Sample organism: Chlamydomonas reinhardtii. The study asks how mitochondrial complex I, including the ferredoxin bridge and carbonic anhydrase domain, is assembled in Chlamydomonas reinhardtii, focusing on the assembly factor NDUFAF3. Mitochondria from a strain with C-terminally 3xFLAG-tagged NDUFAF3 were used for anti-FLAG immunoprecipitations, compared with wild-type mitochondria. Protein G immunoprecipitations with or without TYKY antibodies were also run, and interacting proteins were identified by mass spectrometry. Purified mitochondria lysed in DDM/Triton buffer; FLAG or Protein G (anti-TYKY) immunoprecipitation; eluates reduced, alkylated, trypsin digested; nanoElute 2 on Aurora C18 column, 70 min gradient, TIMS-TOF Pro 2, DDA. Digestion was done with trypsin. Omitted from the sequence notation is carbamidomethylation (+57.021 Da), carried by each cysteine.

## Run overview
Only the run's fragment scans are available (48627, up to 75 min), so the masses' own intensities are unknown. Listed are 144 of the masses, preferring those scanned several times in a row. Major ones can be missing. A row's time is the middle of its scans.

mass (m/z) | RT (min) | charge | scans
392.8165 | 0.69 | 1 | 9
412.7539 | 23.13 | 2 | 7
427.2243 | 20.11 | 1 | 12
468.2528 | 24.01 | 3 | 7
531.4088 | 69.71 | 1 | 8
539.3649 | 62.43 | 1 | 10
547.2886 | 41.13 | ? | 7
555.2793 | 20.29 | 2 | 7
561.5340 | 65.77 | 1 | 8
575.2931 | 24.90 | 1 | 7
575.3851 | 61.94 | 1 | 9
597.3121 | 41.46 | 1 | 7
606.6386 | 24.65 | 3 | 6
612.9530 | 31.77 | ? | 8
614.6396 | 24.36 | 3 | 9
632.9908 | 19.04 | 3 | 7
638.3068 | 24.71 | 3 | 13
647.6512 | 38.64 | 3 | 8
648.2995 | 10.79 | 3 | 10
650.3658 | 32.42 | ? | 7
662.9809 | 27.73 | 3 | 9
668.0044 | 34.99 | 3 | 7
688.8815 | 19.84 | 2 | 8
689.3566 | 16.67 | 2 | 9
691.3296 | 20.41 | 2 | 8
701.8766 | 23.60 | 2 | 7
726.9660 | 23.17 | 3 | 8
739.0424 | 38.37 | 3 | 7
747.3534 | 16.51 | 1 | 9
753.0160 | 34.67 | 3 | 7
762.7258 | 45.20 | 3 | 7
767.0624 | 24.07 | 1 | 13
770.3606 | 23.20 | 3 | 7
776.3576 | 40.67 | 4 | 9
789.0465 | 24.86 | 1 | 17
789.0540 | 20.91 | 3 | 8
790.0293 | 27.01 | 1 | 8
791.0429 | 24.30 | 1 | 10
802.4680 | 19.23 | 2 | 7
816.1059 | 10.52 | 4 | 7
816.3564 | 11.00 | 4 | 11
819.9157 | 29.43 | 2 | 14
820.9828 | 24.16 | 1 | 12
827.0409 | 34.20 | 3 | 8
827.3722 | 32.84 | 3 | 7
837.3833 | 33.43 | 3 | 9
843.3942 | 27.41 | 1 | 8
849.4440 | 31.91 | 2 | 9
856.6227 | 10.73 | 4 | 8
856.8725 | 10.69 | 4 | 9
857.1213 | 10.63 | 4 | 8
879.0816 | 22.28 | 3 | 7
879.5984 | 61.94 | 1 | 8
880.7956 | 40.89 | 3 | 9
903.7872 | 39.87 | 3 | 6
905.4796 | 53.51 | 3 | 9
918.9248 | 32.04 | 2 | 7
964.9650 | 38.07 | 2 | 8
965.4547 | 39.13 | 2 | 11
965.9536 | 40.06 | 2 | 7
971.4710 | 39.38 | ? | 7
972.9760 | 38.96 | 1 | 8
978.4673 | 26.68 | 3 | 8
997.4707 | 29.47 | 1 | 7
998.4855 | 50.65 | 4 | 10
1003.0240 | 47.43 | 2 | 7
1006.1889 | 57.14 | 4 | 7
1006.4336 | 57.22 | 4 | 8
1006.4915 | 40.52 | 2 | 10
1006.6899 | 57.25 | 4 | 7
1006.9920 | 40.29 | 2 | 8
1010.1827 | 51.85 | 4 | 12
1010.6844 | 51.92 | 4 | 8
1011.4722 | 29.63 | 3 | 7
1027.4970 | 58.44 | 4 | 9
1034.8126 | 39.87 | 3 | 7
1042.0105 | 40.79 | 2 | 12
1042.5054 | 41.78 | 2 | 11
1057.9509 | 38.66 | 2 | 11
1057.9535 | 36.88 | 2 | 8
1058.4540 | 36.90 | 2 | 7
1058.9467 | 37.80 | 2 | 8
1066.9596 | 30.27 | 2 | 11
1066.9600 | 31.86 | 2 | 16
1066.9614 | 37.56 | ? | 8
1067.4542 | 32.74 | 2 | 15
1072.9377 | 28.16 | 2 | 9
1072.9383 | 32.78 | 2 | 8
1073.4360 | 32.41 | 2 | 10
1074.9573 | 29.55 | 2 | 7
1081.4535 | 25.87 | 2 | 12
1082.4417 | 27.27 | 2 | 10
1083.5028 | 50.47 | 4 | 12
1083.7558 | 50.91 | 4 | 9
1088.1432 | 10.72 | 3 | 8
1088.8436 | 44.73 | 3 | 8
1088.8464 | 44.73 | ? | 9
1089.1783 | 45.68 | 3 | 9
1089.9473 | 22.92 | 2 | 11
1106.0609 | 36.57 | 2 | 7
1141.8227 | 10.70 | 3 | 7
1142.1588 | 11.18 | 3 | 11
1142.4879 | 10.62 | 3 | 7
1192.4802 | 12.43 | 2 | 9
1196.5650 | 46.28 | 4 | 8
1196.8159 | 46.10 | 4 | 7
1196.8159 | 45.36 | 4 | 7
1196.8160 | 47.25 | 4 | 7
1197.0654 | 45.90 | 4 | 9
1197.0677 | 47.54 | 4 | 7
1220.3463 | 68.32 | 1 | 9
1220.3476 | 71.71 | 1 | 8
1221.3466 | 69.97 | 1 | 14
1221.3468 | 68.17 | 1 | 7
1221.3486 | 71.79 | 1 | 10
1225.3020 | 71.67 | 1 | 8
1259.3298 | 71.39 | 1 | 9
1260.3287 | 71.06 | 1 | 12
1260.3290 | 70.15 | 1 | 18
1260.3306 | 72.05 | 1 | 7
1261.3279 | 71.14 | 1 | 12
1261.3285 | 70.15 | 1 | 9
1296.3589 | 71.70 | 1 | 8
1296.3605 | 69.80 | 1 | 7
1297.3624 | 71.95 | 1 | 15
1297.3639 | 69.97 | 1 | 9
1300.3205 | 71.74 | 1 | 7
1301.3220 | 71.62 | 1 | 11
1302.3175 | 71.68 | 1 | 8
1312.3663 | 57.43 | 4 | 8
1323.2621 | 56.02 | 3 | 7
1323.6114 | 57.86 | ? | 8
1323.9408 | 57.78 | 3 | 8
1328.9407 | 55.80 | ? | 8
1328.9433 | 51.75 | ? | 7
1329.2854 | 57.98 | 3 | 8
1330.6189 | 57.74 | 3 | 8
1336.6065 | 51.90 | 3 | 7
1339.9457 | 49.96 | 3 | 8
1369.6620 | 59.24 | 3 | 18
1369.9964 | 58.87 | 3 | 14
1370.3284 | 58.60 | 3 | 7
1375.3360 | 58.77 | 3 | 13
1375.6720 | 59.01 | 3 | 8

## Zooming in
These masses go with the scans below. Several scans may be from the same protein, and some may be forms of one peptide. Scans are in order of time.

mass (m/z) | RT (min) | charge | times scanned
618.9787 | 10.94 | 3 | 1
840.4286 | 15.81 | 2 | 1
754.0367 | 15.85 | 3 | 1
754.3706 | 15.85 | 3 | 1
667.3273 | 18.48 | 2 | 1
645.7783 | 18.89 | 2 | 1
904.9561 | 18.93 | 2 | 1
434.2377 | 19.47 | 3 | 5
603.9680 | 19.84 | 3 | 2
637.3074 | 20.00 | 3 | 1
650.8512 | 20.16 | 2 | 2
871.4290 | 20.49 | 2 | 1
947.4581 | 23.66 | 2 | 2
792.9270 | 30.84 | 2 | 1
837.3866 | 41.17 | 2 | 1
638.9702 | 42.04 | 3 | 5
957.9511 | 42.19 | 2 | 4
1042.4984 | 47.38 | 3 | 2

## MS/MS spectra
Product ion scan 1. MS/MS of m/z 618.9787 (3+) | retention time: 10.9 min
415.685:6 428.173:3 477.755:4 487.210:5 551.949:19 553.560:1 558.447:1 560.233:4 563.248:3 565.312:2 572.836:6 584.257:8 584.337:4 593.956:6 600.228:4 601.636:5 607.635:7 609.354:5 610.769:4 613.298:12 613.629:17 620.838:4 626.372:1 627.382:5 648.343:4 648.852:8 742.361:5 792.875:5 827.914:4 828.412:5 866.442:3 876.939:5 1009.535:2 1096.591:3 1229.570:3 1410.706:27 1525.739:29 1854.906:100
Candidates:
  SNKDDGAAAAAAADPTRPR | highly likely, 90%
Labelled peaks:
ion	m/z
prec	1854.906
y16	1525.739
y15	1410.706
y17+++	551.949
prec-NH3+++ isotope	613.629
prec-NH3+++	613.298
b9++	415.685
y5-NH3	609.354
y14++	648.343
y9++	477.755
b5	560.233
b6-NH3	600.228
y8-NH3	866.442
b4-NH3	428.173
y11	1096.591
y5	626.372

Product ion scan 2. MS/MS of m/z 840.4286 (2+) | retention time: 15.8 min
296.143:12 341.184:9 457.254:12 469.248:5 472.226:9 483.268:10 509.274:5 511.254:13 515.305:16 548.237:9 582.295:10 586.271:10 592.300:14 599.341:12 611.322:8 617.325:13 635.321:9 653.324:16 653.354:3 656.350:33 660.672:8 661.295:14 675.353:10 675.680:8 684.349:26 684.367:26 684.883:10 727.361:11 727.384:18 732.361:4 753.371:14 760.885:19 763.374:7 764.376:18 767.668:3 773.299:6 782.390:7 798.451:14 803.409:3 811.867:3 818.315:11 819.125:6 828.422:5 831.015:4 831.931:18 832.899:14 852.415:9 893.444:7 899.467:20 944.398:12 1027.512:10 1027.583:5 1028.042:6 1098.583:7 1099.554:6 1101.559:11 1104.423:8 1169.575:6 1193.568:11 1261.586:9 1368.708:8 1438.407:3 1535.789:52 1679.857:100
Candidates:
  GSPAPTAAQATAGAANAPR | almost certain, 99%
Labelled peaks:
ion	m/z
y17	1535.789
y7	656.350
y15++	684.349
y10	899.467
y8	727.384
b8	653.324
b6	511.254
y4	457.254
y11	1027.512
b7	582.295
y15-H2O++	675.353
b10	852.415
b8-H2O	635.321
APTA internal	341.184
y12	1098.583
b9-H2O	763.374
PAPTAA internal	509.274
y9	828.422
y18-NH3++	803.409

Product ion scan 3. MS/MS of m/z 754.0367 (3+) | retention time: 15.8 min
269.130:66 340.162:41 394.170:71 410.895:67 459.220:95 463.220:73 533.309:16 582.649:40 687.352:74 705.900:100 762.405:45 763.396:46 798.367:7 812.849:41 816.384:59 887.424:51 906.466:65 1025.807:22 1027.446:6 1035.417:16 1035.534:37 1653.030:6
Candidates:
  TASQAASGAAAPNAGQGSSAATSGLR | about even, 60%
  something unlisted | about even, 40%
Labelled peaks:
ion	m/z
b5	459.220
y15++	687.352
y10	906.466
b10	816.384
b11	887.424
y8	762.405
PNAG internal	340.162
y5	533.309
b10-H2O	798.367

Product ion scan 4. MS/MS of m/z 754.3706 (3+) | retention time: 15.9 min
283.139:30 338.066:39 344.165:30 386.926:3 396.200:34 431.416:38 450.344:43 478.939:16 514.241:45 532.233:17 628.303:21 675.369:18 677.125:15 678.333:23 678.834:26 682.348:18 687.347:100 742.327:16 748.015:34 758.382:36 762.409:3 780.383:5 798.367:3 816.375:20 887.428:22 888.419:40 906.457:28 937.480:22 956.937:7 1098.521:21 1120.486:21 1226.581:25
Candidates:
  TASQAASGAAAPNAGQGSSAATSGLR with an M+1 precursor | highly likely, 90%
Labelled peaks:
ion	m/z
y15++	687.347
y17++	758.382
APN internal	283.139
y10	906.457
y15-NH3++	678.834
b15	1226.581
y15-H2O++	678.333
b11	887.428
b13	1098.521
b10	816.375
y7	675.369
y8	762.409
b10-H2O	798.367

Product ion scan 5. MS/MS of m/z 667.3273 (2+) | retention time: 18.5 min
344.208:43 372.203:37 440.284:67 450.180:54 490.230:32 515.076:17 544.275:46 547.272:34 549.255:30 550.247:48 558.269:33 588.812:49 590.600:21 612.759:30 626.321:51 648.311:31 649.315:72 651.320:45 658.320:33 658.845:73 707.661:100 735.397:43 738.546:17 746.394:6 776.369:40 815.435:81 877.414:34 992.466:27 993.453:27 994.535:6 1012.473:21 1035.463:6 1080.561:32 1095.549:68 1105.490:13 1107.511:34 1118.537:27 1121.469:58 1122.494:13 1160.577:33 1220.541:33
Candidates:
  LVEDTQVVCDR | almost certain, 99%
Labelled peaks:
ion	m/z
y9	1121.469
y3	450.180
y6	776.369
y7	877.414
b5	558.269
prec-H2O++	658.320
y10	1220.541
y5	648.311
y4	549.255
y8	992.466

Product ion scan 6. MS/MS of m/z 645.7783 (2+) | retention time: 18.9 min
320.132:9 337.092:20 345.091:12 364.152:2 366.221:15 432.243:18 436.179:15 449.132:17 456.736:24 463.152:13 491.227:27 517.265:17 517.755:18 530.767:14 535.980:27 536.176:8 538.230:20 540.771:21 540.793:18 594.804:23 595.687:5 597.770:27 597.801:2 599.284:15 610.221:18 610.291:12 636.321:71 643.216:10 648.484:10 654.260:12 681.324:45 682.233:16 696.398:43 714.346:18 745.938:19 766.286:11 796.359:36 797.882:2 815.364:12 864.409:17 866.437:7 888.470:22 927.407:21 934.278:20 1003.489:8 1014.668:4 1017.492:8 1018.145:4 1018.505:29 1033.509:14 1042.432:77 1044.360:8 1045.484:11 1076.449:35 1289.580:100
Candidates:
  FTDMDSYNAAR | highly likely, 90%
Labelled peaks:
ion	m/z
y9	1042.432
y6	681.324
y7	796.359
y8	927.407
b5	610.221
b3	364.152

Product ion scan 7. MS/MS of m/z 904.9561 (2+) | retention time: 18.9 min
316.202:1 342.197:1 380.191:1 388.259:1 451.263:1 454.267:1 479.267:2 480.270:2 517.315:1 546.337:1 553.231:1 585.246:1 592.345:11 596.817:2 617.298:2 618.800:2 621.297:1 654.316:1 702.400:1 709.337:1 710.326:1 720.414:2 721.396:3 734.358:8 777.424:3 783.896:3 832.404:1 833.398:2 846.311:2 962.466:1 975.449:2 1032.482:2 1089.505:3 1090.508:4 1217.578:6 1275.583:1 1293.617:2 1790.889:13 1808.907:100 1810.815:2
Candidates:
  EIVHIQGGQCGNQIGAK | almost certain, 99%
Labelled peaks:
ion	m/z
prec	1808.907
b5	592.345
y14++	734.358
y12	1217.578
y11 isotope	1090.508
y15++	783.896
y11	1089.505
b7	777.424
b12	1293.617
b4	479.267
b6	720.414
y10	1032.482
y9	975.449
y4	388.259
b3	342.197
b6-H2O	702.400
a4	451.263
b12-H2O	1275.583

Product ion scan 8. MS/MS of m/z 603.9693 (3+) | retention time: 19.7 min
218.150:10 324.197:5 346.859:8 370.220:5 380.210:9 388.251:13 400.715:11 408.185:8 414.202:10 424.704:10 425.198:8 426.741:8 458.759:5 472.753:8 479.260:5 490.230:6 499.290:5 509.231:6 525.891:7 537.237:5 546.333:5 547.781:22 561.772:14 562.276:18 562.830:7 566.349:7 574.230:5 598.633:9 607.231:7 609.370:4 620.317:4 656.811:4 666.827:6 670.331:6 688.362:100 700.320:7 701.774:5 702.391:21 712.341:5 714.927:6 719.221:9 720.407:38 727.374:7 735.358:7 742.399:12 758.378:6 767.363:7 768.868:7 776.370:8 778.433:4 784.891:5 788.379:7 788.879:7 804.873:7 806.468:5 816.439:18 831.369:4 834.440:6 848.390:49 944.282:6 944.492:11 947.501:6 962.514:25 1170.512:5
Relative to scan 7, the neutral mass is about 0.99 Da heavier. Recurring here: that scan's b4, b6 and y4.
Candidates:
  EIVHIQGGQCGN[Deamidated]QIGAK | more likely than not, 65%
  EIVHIQGGQCGNQ[Deamidated]IGAK | less likely, 25%
Positional isomers that this scan does not fully resolve.
Labelled peaks (first sequence):
ion	m/z
y7	688.362
y8	848.390
b6	720.407
b9	962.514
b6-H2O	702.391
b10++ isotope	562.276
b8-H2O	816.439
b10++	561.772
y4	388.251
b9-H2O	944.492
y8++	424.704
y2	218.150
b7-H2O++	380.210
b9-H2O++	472.753
b15-NH3++ isotope	788.879
b15-NH3++	788.379
b8	834.440
b4	479.260
y11-NH3++	537.237
y5-NH3	499.290
b3-H2O	324.197
y8-NH3	831.369

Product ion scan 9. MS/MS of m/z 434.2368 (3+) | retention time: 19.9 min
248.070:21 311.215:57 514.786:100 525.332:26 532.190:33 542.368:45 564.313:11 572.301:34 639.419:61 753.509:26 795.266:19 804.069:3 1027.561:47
Candidates:
  SSVCDIPPKGLK | highly likely, 90%
Labelled peaks:
ion	m/z
y6	639.419
y9	1027.561
y5	542.368
y5-NH3	525.332

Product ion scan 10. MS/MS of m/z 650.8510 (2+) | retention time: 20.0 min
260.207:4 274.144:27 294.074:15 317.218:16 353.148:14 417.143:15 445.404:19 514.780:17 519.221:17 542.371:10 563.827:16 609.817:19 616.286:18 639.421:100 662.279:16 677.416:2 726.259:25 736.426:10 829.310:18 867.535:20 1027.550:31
Same neutral mass as scan 9, in a different charge state and at about the same time. Recurring here: that scan's y5, y6 and y9.
Candidates:
  SSVCDIPPKGLK | almost certain, 99%
Labelled peaks:
ion	m/z
y6	639.421
y9	1027.550
b3	274.144
y8	867.535
y10++	563.827
y3	317.218
b6	662.279
y5	542.371

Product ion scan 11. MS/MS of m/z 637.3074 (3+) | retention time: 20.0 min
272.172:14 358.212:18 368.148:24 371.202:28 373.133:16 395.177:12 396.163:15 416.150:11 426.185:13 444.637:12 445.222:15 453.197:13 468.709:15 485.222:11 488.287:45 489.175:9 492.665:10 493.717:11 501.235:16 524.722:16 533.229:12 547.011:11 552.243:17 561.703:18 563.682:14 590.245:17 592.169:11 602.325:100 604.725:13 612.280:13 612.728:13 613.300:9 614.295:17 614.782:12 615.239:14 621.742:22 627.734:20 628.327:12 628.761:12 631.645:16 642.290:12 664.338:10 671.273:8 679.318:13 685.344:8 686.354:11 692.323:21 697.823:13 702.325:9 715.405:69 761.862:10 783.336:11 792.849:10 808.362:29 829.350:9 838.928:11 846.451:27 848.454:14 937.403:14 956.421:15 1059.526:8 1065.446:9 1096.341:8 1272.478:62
Candidates:
  M[Oxidation]STKEVDEQMLNVQNK | highly likely, 90%
Labelled peaks:
ion	m/z
y5	602.325
y6	715.405
y4	488.287
y3-H2O	371.202
y7	846.451
b6	692.323
y6++	358.212
DEQ internal	373.133
b8++	468.709
b7-H2O++	395.177
b6-CH4SO	628.327
a6	664.338

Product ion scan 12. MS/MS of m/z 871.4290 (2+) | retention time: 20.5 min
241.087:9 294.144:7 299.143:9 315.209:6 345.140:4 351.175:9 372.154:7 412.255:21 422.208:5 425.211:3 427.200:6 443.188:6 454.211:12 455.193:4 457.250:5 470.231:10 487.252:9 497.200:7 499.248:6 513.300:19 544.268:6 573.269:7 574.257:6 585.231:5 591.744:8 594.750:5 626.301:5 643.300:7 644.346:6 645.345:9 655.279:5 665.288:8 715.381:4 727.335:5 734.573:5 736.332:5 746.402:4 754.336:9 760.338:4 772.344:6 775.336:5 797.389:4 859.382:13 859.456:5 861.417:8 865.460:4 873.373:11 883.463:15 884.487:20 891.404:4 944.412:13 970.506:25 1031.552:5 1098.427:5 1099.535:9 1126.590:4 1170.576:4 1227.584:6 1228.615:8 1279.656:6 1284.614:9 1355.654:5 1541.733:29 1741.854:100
Candidates:
  LSGEAGGAESPAAMTPAPK | almost certain, 99%
Labelled peaks:
ion	m/z
y17	1541.733
y10	970.506
y4	412.255
y5	513.300
y9	883.463
b10	859.382
y14	1284.614
b9-H2O	754.336
y11	1099.535
b8	643.300
y6	644.346
b9	772.344
y13	1227.584
y15	1355.654
y9-H2O	865.460
y12	1170.576
y7	715.381
SGEA internal	345.140

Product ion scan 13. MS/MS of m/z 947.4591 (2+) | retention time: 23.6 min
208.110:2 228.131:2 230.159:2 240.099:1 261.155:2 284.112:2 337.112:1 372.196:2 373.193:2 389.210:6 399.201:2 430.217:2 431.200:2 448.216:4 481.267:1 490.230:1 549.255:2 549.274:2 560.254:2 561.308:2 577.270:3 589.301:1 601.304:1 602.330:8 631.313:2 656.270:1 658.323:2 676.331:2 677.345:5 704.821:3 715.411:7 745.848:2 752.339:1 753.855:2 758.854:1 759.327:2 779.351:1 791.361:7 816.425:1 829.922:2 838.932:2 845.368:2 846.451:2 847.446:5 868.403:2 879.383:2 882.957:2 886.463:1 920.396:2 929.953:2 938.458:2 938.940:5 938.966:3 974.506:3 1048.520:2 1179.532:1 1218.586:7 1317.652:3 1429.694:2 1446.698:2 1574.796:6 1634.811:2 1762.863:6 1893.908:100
Compared with scan 11, this peptide measures about 16.00 Da lighter. Shared peaks include scan 11's y5, y6 and y7. Shifted by that mass: scan 11's b6 to 676.331.
Candidates:
  MSTKEVDEQMLNVQNK | almost certain, 99%
Labelled peaks:
ion	m/z
prec	1893.908
y5	602.330
b7	791.361
y10	1218.586
y6	715.411
y3	389.210
y15	1762.863
y13	1574.796
prec-NH3++	938.940
b4	448.216
y8	974.506
b5	577.270
y11	1317.652
prec-H2O++ isotope	938.966
a5	549.274
QML internal	373.193
b4-H2O	430.217
b6	676.331
y2	261.155
y14-NH3++	829.922
y12	1446.698
b8	920.396
prec-H2O++	938.458
y7	846.451
b6-H2O	658.323
b4-NH3	431.200

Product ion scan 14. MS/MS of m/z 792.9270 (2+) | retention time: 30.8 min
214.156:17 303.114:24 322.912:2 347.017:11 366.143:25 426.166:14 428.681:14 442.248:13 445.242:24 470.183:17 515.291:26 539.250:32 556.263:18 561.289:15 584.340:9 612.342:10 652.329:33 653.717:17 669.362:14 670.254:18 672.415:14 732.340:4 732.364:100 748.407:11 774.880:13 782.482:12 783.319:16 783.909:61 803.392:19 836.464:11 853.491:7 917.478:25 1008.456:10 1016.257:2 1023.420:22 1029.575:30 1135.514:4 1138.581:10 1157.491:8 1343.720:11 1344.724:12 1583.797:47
Candidates:
  QLGEQLLAGNEAVSR | highly likely, 90%
Labelled peaks:
ion	m/z
y7	732.364
prec-H2O++	783.909
b6-NH3	652.329
b5-NH3	539.250
y10	1029.575
y10++	515.291
y8	803.392
b5	556.263
a2	214.156
y5	561.289
b6	669.362
b8-NH3	836.464
b8	853.491

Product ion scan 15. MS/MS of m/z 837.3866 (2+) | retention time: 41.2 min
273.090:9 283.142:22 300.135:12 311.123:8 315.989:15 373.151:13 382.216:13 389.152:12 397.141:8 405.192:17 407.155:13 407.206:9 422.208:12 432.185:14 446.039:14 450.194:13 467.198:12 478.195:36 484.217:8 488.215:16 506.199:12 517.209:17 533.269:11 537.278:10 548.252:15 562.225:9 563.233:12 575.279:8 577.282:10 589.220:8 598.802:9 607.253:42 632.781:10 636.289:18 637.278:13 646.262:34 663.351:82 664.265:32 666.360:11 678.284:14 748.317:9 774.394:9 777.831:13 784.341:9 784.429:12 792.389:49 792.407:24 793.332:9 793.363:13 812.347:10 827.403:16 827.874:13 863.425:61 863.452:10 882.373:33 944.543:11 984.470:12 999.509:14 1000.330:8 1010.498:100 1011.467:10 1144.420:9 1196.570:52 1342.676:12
Candidates:
  GFDSAWFAEPGQYAK | highly likely, 90%
Labelled peaks:
ion	m/z
y9	1010.498
y6	663.351
y8	863.425
y10	1196.570
y7	792.389
b5	478.195
b6-H2O	646.262
b8	882.373
b6	664.265
PGQ internal	283.142
AWF internal	405.192
b4	407.155
b4-H2O	389.152
b7-H2O	793.332
y10++	598.802

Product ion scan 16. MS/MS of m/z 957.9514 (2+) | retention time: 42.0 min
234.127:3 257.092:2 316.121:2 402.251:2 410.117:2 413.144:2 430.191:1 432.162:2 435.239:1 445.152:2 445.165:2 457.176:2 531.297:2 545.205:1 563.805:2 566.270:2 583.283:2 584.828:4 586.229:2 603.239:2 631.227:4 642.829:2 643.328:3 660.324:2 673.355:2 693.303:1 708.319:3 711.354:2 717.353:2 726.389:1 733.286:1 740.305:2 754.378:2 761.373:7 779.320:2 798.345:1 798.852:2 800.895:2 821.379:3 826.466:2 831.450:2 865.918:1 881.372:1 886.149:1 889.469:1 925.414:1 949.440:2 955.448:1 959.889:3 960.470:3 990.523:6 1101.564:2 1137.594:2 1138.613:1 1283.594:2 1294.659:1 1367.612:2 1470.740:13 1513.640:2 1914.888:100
Candidates:
  DAEEWFFTKTEELNR | almost certain, 99%
Labelled peaks:
ion	m/z
prec	1914.888
y11	1470.740
y6	761.373
y8	990.523
b5	631.227
y10++ isotope	643.328
prec-NH3++	949.440
y4	531.297
y10++	642.829
b4	445.152
y3	402.251
b12	1513.640
y9	1137.594
y5	660.324
a5	603.239
y7	889.469

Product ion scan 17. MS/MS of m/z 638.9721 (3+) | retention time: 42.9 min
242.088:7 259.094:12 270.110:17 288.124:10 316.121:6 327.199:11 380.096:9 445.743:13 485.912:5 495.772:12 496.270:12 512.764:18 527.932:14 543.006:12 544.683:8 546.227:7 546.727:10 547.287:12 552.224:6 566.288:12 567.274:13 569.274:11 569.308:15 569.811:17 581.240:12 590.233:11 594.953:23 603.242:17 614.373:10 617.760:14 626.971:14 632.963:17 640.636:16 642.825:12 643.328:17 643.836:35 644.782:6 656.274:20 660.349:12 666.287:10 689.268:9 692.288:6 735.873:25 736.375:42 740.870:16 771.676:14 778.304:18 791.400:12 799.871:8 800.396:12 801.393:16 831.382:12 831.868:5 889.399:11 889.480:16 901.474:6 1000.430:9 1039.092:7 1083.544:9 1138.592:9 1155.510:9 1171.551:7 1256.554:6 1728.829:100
Candidates:
  DAEEWFFTKTEELNR | almost certain, 99%
Labelled peaks:
ion	m/z
y13	1728.829
y11++ isotope	736.375
y11++	735.873
b6	778.304
prec-H2O+++	632.963
y10++ isotope	643.328
y9++ isotope	569.811
y7	889.480
y9++	569.308
y12++	800.396
y8++ isotope	496.270
y12-H2O++	791.400
y8++	495.772
y10++	642.825
a3	288.124

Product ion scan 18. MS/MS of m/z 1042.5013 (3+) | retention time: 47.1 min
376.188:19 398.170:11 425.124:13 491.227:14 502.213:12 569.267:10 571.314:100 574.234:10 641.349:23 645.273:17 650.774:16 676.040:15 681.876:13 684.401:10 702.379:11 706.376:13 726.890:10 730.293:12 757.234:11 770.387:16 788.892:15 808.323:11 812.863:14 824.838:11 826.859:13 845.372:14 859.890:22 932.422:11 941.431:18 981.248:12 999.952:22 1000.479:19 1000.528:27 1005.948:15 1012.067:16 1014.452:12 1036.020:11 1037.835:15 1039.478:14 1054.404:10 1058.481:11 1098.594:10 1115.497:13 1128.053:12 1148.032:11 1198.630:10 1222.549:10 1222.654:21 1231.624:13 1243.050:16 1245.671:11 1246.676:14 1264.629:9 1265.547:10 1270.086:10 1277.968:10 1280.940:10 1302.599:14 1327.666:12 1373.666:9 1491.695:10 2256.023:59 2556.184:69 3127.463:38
Candidates:
  EVDEQMLNVQNKN[Deamidated]SSYFVEWIPNNVK | about even, 40%
  EVDEQMLNVQN[Deamidated]KNSSYFVEWIPNNVK | less likely, 35%
  EVDEQMLNVQ[Deamidated]NKNSSYFVEWIPNNVK | less likely, 10%
  something unlisted | less likely, 15%
Positional isomers that this scan does not fully resolve.
Labelled peaks (first sequence):
ion	m/z
y5	571.314
b19	2256.023
FVE internal	376.188
b17-NH3++	1005.948
b7	845.372
y10 isotope	1246.676
b17++	1014.452
b9	1058.481
b16-NH3++	932.422
SYF internal	398.170
y10	1245.671
y6	684.401
y9	1098.594

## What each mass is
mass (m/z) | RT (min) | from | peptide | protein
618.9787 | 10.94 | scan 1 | SNKDDGAAAAAAADPTRPR | Uncharacterized protein (A0A2K3CQD9)
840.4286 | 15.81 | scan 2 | GSPAPTAAQATAGAANAPR | Uncharacterized protein (A0A2K3DK06)
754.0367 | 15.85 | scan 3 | TASQAASGAAAPNAGQGSSAATSGLR (uncertain) | Uncharacterized protein (A0A2K3DK06), if the peptide is right
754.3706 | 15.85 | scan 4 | TASQAASGAAAPNAGQGSSAATSGLR with an M+1 precursor | Uncharacterized protein (A0A2K3DK06)
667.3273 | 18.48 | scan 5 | LVEDTQVVCDR | Uncharacterized protein (A0A2K3DK06)
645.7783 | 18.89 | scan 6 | FTDMDSYNAAR | aspartate carbamoyltransferase (A0A2K3E0J4)
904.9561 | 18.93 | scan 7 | EIVHIQGGQCGNQIGAK | TUBB1
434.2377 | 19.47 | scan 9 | SSVCDIPPKGLK | TUBB1
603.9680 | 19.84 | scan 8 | EIVHIQGGQCGN[Deamidated]QIGAK (site uncertain) | TUBB1
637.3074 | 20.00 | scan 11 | M[Oxidation]STKEVDEQMLNVQNK | TUBB1
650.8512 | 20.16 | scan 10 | SSVCDIPPKGLK | TUBB1
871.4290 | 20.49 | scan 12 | LSGEAGGAESPAAMTPAPK | Uncharacterized protein (A0A2K3DK06)
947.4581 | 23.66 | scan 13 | MSTKEVDEQMLNVQNK | TUBB1
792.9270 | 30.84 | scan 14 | QLGEQLLAGNEAVSR | Uncharacterized protein (A0A2K3DK06)
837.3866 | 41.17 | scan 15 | GFDSAWFAEPGQYAK | Uncharacterized protein (A0A2K3CQD9)
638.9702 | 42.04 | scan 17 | DAEEWFFTKTEELNR | -
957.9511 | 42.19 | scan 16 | DAEEWFFTKTEELNR | -
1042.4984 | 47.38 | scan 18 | EVDEQMLNVQNKN[Deamidated]SSYFVEWIPNNVK (site uncertain) | TUBB1

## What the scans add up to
- Scans 1 and 15: 2 peptides of Uncharacterized protein (CHLRE_17g721800v5, A0A2K3CQD9). These scans cover residues 18-32 and 58-76 of its 162 residues.
- Scans 2, 4, 5, 12 and 14: 5 peptides of Uncharacterized protein (CHLRE_07g332600v5, A0A2K3DK06). These scans cover residues 247-261, 1863-1881, 2255-2280, 2610-2620 and 3448-3466 of its 4389 residues. Scan 3 may belong here too.
- Scans 7, 8, 9, 10, 11, 13 and 18: 4 peptides of Tubulin beta-1/beta-2 chain (TUBB1, P04690). These scans cover residues 3-19 and 321-362 of its 443 residues.